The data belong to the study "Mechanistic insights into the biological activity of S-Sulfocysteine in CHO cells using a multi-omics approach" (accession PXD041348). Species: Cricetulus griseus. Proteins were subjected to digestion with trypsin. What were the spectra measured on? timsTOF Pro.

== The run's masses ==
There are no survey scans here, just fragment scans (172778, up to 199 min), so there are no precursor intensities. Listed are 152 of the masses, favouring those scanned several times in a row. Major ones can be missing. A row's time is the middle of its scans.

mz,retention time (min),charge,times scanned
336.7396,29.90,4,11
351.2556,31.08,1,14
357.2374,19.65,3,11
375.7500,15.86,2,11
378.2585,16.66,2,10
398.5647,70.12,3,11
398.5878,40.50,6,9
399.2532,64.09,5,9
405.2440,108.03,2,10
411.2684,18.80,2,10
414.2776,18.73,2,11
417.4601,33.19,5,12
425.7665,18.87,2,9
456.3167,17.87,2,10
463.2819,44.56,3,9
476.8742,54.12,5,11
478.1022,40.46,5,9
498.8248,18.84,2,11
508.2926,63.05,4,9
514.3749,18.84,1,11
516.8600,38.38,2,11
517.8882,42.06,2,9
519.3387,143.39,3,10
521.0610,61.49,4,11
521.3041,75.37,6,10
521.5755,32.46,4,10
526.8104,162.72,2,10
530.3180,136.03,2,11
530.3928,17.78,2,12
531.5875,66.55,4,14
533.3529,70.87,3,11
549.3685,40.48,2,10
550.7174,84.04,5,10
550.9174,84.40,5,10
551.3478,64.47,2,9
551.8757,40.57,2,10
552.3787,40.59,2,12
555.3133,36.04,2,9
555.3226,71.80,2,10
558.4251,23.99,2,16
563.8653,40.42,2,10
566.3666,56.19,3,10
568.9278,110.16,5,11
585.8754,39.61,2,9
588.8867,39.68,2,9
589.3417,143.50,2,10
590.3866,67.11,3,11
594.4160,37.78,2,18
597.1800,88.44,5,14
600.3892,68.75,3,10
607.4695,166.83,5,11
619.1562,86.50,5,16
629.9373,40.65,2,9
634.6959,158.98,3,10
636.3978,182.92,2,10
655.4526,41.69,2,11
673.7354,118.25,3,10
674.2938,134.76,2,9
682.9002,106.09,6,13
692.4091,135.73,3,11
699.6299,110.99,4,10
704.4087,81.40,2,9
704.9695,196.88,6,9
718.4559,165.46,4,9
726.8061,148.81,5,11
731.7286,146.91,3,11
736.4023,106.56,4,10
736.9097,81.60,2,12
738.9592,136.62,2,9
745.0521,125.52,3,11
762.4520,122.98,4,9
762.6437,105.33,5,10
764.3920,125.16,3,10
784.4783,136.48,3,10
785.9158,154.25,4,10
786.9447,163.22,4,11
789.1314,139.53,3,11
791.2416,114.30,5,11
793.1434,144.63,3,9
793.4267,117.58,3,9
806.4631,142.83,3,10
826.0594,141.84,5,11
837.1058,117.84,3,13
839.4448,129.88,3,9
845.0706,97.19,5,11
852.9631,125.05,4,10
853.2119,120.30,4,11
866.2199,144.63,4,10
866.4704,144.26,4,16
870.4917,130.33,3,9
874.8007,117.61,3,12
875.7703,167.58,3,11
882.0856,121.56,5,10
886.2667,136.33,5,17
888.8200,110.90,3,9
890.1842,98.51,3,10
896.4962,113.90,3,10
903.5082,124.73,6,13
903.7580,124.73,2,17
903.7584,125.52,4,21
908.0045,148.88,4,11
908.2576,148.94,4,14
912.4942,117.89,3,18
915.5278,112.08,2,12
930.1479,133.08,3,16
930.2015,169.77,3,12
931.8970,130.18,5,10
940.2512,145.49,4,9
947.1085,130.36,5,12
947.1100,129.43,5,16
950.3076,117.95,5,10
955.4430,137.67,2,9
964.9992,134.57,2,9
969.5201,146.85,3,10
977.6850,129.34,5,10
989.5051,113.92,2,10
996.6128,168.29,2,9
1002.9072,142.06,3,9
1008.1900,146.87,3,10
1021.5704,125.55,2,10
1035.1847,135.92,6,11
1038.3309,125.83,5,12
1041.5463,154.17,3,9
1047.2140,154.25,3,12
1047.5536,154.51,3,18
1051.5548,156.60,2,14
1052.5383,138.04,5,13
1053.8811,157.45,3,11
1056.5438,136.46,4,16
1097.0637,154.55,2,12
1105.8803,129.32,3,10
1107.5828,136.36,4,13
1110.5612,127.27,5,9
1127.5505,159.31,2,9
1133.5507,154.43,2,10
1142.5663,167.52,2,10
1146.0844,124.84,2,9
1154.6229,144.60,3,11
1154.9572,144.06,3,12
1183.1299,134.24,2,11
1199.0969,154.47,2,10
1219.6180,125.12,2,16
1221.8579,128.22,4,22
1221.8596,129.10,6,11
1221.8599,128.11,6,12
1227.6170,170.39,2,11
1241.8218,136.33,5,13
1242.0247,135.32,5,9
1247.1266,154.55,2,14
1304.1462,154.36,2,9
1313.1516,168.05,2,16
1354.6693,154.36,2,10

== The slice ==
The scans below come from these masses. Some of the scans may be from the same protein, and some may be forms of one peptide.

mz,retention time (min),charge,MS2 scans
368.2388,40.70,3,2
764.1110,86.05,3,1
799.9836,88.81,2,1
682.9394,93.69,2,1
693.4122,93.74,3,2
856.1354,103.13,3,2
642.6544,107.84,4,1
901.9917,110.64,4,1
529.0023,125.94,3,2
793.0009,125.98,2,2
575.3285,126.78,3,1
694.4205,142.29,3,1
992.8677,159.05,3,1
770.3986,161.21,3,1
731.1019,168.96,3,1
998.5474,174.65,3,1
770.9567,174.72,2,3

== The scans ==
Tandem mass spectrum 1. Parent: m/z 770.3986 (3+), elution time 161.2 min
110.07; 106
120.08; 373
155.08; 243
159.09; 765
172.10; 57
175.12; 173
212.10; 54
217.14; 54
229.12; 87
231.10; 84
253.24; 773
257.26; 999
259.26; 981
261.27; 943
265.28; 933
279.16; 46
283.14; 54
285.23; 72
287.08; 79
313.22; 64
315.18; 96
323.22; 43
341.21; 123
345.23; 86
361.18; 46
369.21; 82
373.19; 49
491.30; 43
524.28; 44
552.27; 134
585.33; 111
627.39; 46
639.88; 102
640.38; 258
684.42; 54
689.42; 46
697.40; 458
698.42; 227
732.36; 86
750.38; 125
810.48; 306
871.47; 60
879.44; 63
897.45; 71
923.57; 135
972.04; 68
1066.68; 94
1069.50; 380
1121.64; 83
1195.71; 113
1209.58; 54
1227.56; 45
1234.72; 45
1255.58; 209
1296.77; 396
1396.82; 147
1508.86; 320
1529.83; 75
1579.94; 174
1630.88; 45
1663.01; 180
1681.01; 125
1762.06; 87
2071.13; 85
Matched peaks:
- y1 +R, 175.12
- y6, 640.38
- y7 +G, 697.40
- y8 +L, 810.48
- y9 +L, 923.57
- b2 +(tmtpro)-SC(cam), 552.27
- b4 +PT, 750.38
- b5 +F, 897.45
- b7 +GD, 1069.50
- b8 +W, 1255.58
- b4-H2O, 732.36
- b5-H2O, 879.44
- a2, 524.28
- int LGPT, 369.21
- F immonium, 120.08
- W immonium, 159.09
Top candidate: (tmtpro)-SC(cam)PTFGDWMLLGPTPGLR
Conf.: 99%
Could also be: none found

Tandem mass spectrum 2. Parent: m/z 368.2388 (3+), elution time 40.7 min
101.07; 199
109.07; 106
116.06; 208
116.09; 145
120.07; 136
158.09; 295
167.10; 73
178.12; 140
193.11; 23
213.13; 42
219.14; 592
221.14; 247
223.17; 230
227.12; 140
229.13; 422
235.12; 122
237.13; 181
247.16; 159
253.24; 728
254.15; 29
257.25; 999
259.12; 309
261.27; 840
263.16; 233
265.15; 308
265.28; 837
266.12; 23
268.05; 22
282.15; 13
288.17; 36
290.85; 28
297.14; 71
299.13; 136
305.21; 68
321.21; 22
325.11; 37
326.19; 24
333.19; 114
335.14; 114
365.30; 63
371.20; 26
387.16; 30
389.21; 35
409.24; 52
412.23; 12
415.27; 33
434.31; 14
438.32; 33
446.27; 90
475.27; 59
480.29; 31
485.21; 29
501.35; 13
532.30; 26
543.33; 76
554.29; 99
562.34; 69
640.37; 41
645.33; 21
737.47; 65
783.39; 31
Matched peaks:
- y3 +SAR, 333.19
- y3 2+, 167.10
- y4 +L, 446.27
- y5 +P, 543.33
- y2-NH3, 229.13
- y5-H2O 2+, 263.16
- tag ion, 305.21
Top candidate: (tmtpro)-VRPLSAR
Conf.: 25%
Could also be: none found

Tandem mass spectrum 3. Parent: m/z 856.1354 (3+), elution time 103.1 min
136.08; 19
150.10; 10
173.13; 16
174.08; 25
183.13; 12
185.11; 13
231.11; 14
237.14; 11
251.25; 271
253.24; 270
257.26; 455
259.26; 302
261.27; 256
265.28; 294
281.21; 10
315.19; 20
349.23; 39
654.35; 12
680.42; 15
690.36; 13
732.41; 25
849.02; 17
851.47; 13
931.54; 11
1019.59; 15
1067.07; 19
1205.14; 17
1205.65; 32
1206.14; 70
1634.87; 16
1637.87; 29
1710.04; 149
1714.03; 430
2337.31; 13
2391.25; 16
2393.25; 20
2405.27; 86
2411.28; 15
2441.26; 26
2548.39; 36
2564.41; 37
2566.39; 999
Matched peaks:
- y12, 1634.87
- y17 2+, 1067.07
- b4, 732.41
- parent, 2566.39
- Y immonium, 136.08
Top candidate: (tmtpro)-EALNSLSQLSYSTSSSK(tmtpro)R
Conf.: 60%
Could also be: none found

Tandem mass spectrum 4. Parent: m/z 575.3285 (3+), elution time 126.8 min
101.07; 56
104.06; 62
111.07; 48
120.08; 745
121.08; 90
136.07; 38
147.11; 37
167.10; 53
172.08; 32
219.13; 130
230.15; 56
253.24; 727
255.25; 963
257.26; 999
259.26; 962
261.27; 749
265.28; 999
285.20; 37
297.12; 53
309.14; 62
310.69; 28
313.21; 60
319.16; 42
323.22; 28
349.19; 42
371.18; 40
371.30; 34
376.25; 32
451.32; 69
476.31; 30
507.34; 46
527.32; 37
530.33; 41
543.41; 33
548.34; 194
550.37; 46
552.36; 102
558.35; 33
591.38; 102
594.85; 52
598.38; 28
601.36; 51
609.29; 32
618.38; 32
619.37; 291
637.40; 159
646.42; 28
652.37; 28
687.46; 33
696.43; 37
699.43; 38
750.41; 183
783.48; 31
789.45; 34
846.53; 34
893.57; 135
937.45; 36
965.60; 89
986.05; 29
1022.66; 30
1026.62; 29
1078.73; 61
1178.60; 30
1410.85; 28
Matched peaks:
- y1 +K(tmtpro), 451.32
- y2 +T, 552.36
- y3 +F, 699.43
- b1 +(tmtpro)-A, 376.25
- b3 +AT, 548.34
- b4 +A, 619.37
- b5 +M, 750.41
- b3-H2O, 530.33
- b4-H2O, 601.36
- F immonium, 120.08
Top candidate: (tmtpro)-AATAMQFFTK(tmtpro)
Conf.: 99%
Could also be: none found

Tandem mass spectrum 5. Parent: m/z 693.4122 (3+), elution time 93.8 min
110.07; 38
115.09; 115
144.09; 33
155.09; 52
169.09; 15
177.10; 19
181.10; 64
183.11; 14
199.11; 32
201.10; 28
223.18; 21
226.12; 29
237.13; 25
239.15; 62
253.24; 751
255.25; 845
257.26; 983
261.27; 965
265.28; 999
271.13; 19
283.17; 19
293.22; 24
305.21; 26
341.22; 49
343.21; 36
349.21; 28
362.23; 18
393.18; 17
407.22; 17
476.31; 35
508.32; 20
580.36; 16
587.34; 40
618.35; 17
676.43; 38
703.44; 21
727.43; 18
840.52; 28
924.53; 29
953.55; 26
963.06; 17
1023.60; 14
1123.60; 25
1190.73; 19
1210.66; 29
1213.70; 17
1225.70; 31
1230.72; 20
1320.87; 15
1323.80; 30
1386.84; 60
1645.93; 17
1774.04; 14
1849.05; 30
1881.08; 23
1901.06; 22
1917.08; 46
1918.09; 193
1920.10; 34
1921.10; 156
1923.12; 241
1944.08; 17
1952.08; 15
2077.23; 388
Matched peaks:
- y2 +EK(tmtpro), 580.36
- y3 +F, 727.43
- y4 +L, 840.52
- b1 +(tmtpro)-G, 362.23
- b3 +PQ, 587.34
- y6-NH3, 1023.60
- b6-NH3, 924.53
- tag ion, 305.21
Top candidate: (tmtpro)-GPQPTRPTVLFEK(tmtpro)
Conf.: 90%
Could also be: none found

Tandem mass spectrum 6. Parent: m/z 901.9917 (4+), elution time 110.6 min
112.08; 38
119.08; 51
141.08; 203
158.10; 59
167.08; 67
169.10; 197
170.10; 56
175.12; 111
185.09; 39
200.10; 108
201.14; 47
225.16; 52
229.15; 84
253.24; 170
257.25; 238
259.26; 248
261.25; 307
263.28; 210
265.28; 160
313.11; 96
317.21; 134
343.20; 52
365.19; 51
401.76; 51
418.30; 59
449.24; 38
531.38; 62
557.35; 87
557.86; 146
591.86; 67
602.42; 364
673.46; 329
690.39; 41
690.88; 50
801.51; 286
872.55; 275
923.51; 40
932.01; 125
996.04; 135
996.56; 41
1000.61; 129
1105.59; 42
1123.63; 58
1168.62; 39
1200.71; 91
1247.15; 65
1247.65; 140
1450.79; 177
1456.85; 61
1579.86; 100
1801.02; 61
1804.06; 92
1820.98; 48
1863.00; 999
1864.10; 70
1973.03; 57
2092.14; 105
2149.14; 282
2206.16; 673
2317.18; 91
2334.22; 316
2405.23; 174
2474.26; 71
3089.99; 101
Matched peaks:
- y1 +R, 175.12
- y13 2+, 690.39
- y14 +A, 1450.79
- y15 +E, 1579.86
- y18 +PSV, 1863.00
- y18 2+, 932.01
- y19 2+ +Q, 996.04
- y20 +T, 2092.14
- y21 +G, 2149.14
- y22 +G, 2206.16
- y23 +Q, 2334.22
- y24 +A, 2405.23
- b1 +(tmtpro)-I, 418.30
- b2 +L, 531.38
- b3 +A, 602.42
- b4 +A, 673.46
- b5 +Q, 801.51
- b6 +A, 872.55
- b7 +Q, 1000.61
- b9 +LS, 1200.71
- b12 +AQG, 1456.85
- y1-NH3, 158.10
- y10-NH3, 1123.63
- y18-NH3 2+, 923.51
- y19-H2O, 1973.03
- y23-NH3, 2317.18
- y25-H2O, 2474.26
- int AP, 169.10
- int PS, 185.09
- int AQ, 200.10
Top candidate: (tmtpro)-ILAAQAQLSAQGGTQPSVEAPAAPRPTATQLTR
Conf.: 99%
Could also be: none found

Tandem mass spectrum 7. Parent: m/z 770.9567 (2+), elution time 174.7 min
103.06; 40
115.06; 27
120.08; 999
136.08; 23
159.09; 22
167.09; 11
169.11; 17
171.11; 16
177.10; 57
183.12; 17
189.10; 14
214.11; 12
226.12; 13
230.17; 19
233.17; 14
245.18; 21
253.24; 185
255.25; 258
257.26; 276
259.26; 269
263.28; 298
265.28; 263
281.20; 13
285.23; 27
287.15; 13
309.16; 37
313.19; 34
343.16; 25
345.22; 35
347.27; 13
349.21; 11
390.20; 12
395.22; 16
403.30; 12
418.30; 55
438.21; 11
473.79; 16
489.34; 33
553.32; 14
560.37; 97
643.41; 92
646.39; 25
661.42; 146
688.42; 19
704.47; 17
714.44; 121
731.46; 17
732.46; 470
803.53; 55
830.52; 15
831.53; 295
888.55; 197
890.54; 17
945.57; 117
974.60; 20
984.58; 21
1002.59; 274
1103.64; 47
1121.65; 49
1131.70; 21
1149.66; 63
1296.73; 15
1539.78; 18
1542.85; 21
Matched peaks:
- y2 +LL, 245.18
- b1 +(tmtpro)-L, 418.30
- b2 +A, 489.34
- b3 +A, 560.37
- b4 +T, 661.42
- b5 +A, 732.46
- b6 +V, 831.53
- b7 +G, 888.55
- b8 +G, 945.57
- b9 +G, 1002.59
- b10 +F, 1149.66
- b11 +F, 1296.73
- b4-H2O, 643.41
- b5-H2O, 714.44
- b9-H2O, 984.58
- a5, 704.47
- a6, 803.53
- int AV, 171.11
- F immonium, 120.08
Top candidate: (tmtpro)-LAATAVGGGFFLL
Conf.: 99%
Could also be: none found

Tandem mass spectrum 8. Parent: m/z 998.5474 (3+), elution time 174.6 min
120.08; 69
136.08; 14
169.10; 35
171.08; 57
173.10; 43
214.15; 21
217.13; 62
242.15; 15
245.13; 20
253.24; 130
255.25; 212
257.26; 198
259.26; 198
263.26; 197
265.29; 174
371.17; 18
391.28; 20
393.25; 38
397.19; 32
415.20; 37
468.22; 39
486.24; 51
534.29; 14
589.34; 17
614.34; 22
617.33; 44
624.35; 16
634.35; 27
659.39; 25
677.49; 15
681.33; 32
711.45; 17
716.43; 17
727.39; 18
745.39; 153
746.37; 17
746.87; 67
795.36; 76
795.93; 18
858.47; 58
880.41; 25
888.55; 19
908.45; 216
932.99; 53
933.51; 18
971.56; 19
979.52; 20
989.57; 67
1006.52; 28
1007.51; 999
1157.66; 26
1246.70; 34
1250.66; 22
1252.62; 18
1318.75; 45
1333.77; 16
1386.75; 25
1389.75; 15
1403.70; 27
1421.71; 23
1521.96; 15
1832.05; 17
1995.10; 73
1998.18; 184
Matched peaks: none made
Top candidate: unknown

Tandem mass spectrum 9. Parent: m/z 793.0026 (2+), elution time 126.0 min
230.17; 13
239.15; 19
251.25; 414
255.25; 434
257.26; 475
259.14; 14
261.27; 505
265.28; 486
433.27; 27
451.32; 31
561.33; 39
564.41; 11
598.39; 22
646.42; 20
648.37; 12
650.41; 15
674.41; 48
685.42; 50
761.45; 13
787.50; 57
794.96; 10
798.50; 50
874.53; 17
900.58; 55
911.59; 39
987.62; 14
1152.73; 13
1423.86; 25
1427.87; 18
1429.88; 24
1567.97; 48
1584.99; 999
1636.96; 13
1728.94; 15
Matched peaks:
- y1 +K(tmtpro), 451.32
- y2 +F, 598.39
- y3 +S, 685.42
- y4 +L, 798.50
- y5 +L, 911.59
- y7 +QI, 1152.73
- b1 +(tmtpro)-Q, 433.27
- b2 +Q, 561.33
- b3 +I, 674.41
- b4 +L, 787.50
- b5 +L, 900.58
- b6 +S, 987.62
- a3, 646.42
- parent, 1584.99
Top candidate: (tmtpro)-QQILLSFK(tmtpro)
Conf.: 90%
Could also be: none found

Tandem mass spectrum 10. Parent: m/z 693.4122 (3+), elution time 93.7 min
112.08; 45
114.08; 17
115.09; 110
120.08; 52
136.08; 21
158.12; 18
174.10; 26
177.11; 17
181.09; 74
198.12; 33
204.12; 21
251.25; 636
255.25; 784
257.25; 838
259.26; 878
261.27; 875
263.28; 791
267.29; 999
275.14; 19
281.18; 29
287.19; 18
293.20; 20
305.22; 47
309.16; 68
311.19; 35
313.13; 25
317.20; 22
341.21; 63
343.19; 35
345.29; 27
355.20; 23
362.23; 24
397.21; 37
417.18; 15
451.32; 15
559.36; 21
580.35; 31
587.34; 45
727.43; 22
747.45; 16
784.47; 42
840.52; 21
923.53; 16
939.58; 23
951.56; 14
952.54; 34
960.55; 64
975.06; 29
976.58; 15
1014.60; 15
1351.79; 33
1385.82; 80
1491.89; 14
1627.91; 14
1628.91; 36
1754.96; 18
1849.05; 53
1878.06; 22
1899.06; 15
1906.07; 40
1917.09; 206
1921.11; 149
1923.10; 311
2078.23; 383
The same precursor as scan 5 and at about the same time. Recurring here: scan 5's b1, b3, y2, y3 and y4.
Matched peaks:
- y1 +K(tmtpro), 451.32
- y2 +E, 580.35
- y3 +F, 727.43
- y4 +L, 840.52
- y5 +V, 939.58
- y10, 1491.89
- b1 +(tmtpro)-G, 362.23
- b3 +PQ, 587.34
- b10, 1351.79
- b12 +FE, 1627.91
- b6-H2O, 923.53
- a3, 559.36
- F immonium, 120.08
Top candidate: (tmtpro)-GPQPTRPTVLFEK(tmtpro)
Conf.: 90%
Could also be: none found

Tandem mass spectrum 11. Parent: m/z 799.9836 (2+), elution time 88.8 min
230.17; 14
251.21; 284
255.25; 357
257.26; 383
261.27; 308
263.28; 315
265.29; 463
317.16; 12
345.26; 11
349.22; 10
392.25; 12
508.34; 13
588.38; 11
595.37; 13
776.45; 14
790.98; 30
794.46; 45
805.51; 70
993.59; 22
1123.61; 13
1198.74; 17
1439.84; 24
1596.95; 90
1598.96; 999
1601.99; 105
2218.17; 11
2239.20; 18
Matched peaks:
- y2 +GK(tmtpro), 508.34
- y3 +S, 595.37
- y5 +PL, 805.51
- y7 +ST, 993.59
- b1 +(tmtpro)-S, 392.25
- b5, 794.46
- b5-H2O, 776.45
- parent-H2O 2+, 790.98
- parent, 1598.96
Top candidate: (tmtpro)-SITSTPLSGK(tmtpro)
Conf.: 90%
Could also be: none found

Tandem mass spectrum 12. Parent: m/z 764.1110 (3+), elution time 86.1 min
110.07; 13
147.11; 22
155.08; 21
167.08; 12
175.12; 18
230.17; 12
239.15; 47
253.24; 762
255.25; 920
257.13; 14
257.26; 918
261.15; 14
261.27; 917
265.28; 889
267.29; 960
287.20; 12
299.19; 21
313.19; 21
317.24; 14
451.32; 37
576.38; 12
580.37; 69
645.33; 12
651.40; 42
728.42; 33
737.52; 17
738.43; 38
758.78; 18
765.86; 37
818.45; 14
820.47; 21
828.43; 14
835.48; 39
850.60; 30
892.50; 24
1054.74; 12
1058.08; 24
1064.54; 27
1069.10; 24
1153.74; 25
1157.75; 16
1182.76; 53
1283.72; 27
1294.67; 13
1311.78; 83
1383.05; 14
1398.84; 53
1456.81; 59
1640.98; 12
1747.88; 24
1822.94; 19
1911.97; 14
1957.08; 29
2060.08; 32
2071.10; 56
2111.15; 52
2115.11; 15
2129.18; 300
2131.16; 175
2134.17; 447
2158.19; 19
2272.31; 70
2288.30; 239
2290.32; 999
Matched peaks:
- y1 +K(tmtpro), 451.32
- y2 +E, 580.37
- y3 +A, 651.40
- y4 +S, 738.43
- y5 +P, 835.48
- y6 +G, 892.50
- b1 +(tmtpro)-K(tmtpro), 737.52
- b2 +L, 850.60
- b5 +FGQ, 1182.76
- b6 +E, 1311.78
- b7 +S, 1398.84
- b8 2+ +G, 728.42
- b10 2+ +PS, 820.47
- y5-NH3, 818.45
- parent, 2290.32
Top candidate: (tmtpro)-K(tmtpro)LFGQESGPSAEK(tmtpro)
Conf.: 90%
Could also be: none found

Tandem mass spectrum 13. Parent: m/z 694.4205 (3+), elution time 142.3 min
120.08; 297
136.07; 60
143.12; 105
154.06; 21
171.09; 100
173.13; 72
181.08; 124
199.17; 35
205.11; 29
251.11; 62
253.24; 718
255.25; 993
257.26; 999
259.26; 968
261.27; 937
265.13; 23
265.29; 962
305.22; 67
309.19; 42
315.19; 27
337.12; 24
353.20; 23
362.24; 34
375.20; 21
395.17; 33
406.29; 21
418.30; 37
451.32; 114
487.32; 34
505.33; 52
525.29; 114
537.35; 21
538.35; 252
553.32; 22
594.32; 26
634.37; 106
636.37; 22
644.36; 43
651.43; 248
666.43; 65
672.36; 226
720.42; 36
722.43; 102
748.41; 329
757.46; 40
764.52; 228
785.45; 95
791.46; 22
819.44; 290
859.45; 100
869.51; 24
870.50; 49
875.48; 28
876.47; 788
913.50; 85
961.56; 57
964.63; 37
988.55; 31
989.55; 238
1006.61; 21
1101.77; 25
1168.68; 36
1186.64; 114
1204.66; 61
Matched peaks:
- y1 +K(tmtpro), 451.32
- y2 +S, 538.35
- y3 +L, 651.43
- y4 +L, 764.52
- y6 +SL, 964.63
- b1 +(tmtpro)-L, 418.30
- b2 +S, 505.33
- b3 +E, 634.37
- b4 +N, 748.41
- b5 +A, 819.44
- b6 +G, 876.47
- b7 +I, 989.55
- b2-H2O, 487.32
- b6-NH3, 859.45
- b9-H2O, 1186.64
- a4, 720.42
- a5, 791.46
- a7, 961.56
Top candidate: (tmtpro)-LSENAGIQSLLLSK(tmtpro)
Conf.: 99%
Could also be: none found
Apparently also in the isolation window: (tmtpro)-GYFIQPTVFGDVK(tmtpro), 3+, precursor 693.73. Ions: b2 525.29, b3 672.36, y4 722.43, b4 785.45, y5 869.51, b5 913.50

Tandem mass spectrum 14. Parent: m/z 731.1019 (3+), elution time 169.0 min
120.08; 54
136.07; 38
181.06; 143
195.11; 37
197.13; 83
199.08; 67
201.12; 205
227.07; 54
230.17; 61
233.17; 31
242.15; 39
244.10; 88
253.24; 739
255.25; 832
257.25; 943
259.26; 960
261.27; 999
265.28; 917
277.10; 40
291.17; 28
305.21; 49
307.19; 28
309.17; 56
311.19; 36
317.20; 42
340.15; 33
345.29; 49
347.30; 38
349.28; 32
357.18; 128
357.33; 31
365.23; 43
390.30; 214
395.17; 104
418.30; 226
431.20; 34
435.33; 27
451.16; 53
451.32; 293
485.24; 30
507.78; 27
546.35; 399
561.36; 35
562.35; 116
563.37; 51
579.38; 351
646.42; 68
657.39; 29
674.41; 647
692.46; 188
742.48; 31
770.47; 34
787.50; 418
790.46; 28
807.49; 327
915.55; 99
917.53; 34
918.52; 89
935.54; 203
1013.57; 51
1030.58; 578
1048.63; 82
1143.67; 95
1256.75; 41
Matched peaks:
- y1 +K(tmtpro), 451.32
- y2 +Q, 579.38
- y3 +L, 692.46
- y4 +D, 807.49
- y5 +Q, 935.54
- y6 +L, 1048.63
- b1 +(tmtpro)-I, 418.30
- b2 +Q, 546.35
- b3 +Q, 674.41
- b4 +L, 787.50
- b5 +Q, 915.55
- b6 +D, 1030.58
- b7 +I, 1143.67
- b8 +L, 1256.75
- y2-H2O, 561.36
- y2-NH3, 562.35
- y4-NH3, 790.46
- y5-H2O, 917.53
- y5-NH3, 918.52
- b3-NH3, 657.39
- b4-NH3, 770.47
- a1, 390.30
- a3, 646.42
- int LQD, 357.18
- int QLQD, 485.24
- tag ion, 305.21
Top candidate: (tmtpro)-IQQLQDILQDLQK(tmtpro)
Conf.: 99%
Could also be: none found

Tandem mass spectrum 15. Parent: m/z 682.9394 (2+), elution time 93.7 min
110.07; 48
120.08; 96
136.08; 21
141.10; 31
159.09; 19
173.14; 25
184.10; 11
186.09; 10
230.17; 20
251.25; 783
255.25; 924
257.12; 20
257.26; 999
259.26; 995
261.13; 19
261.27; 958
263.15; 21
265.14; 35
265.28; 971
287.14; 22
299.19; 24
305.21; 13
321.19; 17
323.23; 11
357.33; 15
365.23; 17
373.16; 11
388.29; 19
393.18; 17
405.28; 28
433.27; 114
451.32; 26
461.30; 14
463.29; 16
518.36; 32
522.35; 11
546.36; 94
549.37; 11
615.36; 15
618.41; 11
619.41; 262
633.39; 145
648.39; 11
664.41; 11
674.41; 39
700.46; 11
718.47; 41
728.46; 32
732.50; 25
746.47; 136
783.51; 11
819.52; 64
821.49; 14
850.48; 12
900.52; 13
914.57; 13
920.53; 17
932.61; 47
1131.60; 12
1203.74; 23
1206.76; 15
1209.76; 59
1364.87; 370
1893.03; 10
Matched peaks:
- y1 +K(tmtpro), 451.32
- y2 +A, 522.35
- y3 +P, 619.41
- y4 +L, 732.50
- y5 +S, 819.52
- y6 +I, 932.61
- b1 +(tmtpro)-Q, 433.27
- b2 +I, 546.36
- b3 +S, 633.39
- b4 +L, 746.47
- b6 +PA, 914.57
- b4-H2O, 728.46
- a1, 405.28
- a2, 518.36
- a4, 718.47
- parent, 1364.87
- tag ion, 305.21
Top candidate: (tmtpro)-QISLPAK(tmtpro)
Conf.: 90%
Could also be: none found

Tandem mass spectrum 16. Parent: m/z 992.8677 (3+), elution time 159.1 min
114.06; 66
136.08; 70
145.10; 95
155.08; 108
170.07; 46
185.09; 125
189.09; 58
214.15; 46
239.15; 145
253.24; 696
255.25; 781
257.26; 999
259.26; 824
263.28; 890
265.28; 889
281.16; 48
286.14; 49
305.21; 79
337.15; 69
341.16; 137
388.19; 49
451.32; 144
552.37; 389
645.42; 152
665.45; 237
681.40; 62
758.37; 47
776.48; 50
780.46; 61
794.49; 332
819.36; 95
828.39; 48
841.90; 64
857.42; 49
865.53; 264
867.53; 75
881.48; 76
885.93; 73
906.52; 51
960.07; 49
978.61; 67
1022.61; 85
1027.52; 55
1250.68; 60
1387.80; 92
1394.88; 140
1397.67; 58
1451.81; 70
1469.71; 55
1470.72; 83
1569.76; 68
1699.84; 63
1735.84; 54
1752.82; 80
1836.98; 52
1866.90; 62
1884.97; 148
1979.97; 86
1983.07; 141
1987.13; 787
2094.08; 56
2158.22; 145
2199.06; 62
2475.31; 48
Matched peaks:
- y1 +K(tmtpro), 451.32
- y2 +T, 552.37
- y3 +L, 665.45
- y4 +E, 794.49
- y5 +A, 865.53
- y6 +L, 978.61
- y14, 2158.22
- b1 +(ac)-A, 114.06
- b2 +A, 185.09
- b3 +T, 286.14
- b8, 819.36
- b13, 1699.84
- b14 2+ +A, 885.93
- y4-H2O, 776.48
- b13-NH3 2+, 841.90
- b14-H2O, 1752.82
- b15-NH3, 1866.90
- b17-H2O, 2094.08
- tag ion, 305.21
Top candidate: (ac)-AATSQGNFDGK(tmtpro)FEALDLAELTK(tmtpro)
Conf.: 99%
Could also be: none found

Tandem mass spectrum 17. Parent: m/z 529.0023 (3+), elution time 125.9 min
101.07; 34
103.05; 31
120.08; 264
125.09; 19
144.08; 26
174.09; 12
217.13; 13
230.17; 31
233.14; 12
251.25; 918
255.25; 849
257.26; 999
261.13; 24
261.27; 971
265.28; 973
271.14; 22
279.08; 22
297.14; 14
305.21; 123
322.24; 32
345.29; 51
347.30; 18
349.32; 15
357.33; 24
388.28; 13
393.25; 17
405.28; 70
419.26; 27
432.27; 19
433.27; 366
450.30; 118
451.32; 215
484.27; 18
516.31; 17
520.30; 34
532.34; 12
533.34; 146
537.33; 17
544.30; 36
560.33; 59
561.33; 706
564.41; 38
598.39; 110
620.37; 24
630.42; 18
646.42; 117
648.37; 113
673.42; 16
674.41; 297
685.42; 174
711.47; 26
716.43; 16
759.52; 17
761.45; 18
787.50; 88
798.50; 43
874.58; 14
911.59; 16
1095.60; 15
The same neutral mass as scan 9, at another charge and at about the same time. Recurring here: scan 9's b2, b3, b4, y1, y2, y3, y4 and y5.
Matched peaks:
- y1 +K(tmtpro), 451.32
- y2 +F, 598.39
- y3 +S, 685.42
- y4 +L, 798.50
- y5 +L, 911.59
- b1 +(tmtpro)-Q, 433.27
- b2 +Q, 561.33
- b3 +I, 674.41
- b4 +L, 787.50
- b2-NH3, 544.30
- a1, 405.28
- a2, 533.34
- a3, 646.42
- F immonium, 120.08
- tag ion, 305.21
Top candidate: (tmtpro)-QQILLSFK(tmtpro)
Conf.: 99%
Could also be: none found

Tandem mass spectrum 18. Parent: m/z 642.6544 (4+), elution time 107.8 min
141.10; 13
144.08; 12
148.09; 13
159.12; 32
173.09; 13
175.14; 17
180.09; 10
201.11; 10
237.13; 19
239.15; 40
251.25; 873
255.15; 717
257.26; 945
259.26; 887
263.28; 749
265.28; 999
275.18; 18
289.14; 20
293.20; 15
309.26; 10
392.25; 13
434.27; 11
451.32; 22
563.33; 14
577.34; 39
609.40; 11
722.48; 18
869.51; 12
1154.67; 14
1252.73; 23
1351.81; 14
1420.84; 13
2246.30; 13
Matched peaks:
- y1 +K(tmtpro), 451.32
- b1 +(tmtpro)-S, 392.25
- b5 2+, 577.34
- b6 +V, 1252.73
- b7 +V, 1351.81
- b8-H2O, 1420.84
Top candidate: (tmtpro)-SK(tmtpro)AEEVVSFVK(tmtpro)K(tmtpro)
Conf.: 90%
Could also be: none found

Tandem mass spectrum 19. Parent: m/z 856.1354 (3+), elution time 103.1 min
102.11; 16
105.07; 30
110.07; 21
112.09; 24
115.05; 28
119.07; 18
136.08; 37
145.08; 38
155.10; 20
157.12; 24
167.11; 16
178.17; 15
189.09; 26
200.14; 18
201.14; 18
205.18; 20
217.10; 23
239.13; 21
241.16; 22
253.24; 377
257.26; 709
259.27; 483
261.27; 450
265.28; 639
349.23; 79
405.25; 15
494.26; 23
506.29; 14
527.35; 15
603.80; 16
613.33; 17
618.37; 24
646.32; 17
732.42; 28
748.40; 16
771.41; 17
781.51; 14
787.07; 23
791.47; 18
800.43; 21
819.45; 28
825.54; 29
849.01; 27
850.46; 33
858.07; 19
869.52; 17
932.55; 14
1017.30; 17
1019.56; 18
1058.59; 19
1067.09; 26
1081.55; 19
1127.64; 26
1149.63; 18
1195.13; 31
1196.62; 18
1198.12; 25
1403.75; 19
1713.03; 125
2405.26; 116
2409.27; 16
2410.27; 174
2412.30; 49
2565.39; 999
Matched peaks:
- y17 2+, 1067.09
- b3 +(tmtpro)-EAL, 618.37
- b4 +N, 732.42
- b5 +S, 819.45
- b6 +L, 932.55
- b7 +S, 1019.56
- parent-NH3 3+, 850.46
- R-NH3 immonium, 112.09
- Y immonium, 136.08
Top candidate: (tmtpro)-EALNSLSQLSYSTSSSK(tmtpro)R
Conf.: 90%
Could also be: none found

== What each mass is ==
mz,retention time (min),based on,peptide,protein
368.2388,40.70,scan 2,(tmtpro)-VRPLSAR (only a guess),"Microtubule-associated protein 1S (A0A061IMC6), if the peptide is right"
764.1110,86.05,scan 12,(tmtpro)-K(tmtpro)LFGQESGPSAEK(tmtpro),Fundc2
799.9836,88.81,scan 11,(tmtpro)-SITSTPLSGK(tmtpro),Rai14
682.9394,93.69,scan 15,(tmtpro)-QISLPAK(tmtpro),Slc25a22
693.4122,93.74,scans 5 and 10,(tmtpro)-GPQPTRPTVLFEK(tmtpro),Microtubule-associated protein 1S (A0A061IMC6)
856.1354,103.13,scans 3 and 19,(tmtpro)-EALNSLSQLSYSTSSSK(tmtpro)R,Rai14
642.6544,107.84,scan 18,(tmtpro)-SK(tmtpro)AEEVVSFVK(tmtpro)K(tmtpro),Fundc2
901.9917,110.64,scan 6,(tmtpro)-ILAAQAQLSAQGGTQPSVEAPAAPRPTATQLTR,Slc25a22
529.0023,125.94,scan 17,(tmtpro)-QQILLSFK(tmtpro),Anxa11
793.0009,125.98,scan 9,(tmtpro)-QQILLSFK(tmtpro),Anxa11
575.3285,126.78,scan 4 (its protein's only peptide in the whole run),(tmtpro)-AATAMQFFTK(tmtpro),Gch1 (rests on one peptide)
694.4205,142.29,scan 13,(tmtpro)-LSENAGIQSLLLSK(tmtpro),Rai14
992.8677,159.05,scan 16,(ac)-AATSQGNFDGK(tmtpro)FEALDLAELTK(tmtpro),Fundc2
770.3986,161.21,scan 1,(tmtpro)-SC(cam)PTFGDWMLLGPTPGLR,Microtubule-associated protein 1S (A0A061IMC6)
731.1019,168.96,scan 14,(tmtpro)-IQQLQDILQDLQK(tmtpro),Rai14
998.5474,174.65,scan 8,not assigned,-
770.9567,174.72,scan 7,(tmtpro)-LAATAVGGGFFLL,Fundc2

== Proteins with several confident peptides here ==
- Scans 1, 5 and 10: 2 peptides of Microtubule-associated protein 1S (H671_1g2639, A0A061IMC6). These scans cover residues 186-203 and 386-398 of its 996 residues. Scan 2 may belong here too.
- Scans 6 and 15: 2 peptides of Mitochondrial glutamate carrier 1 (Slc25a22, G3I3H0). These scans cover residues 5-11 and 143-175 of its 323 residues.
- Scans 7, 12, 16 and 18: 4 peptides of FUN14 domain-containing protein 2 (Fundc2, G3HV88). These scans cover residues 2-23, 30-42, 69-81 and 122-133 of its 151 residues.
- Scans 11, 13, 14 and 19: 4 peptides of Ankycorbin isoform X1 (Rai14, A0A9J7J9M1). These scans cover residues 227-240, 293-302, 430-442 and 894-911 of its 978 residues. Scan 3 may belong here too.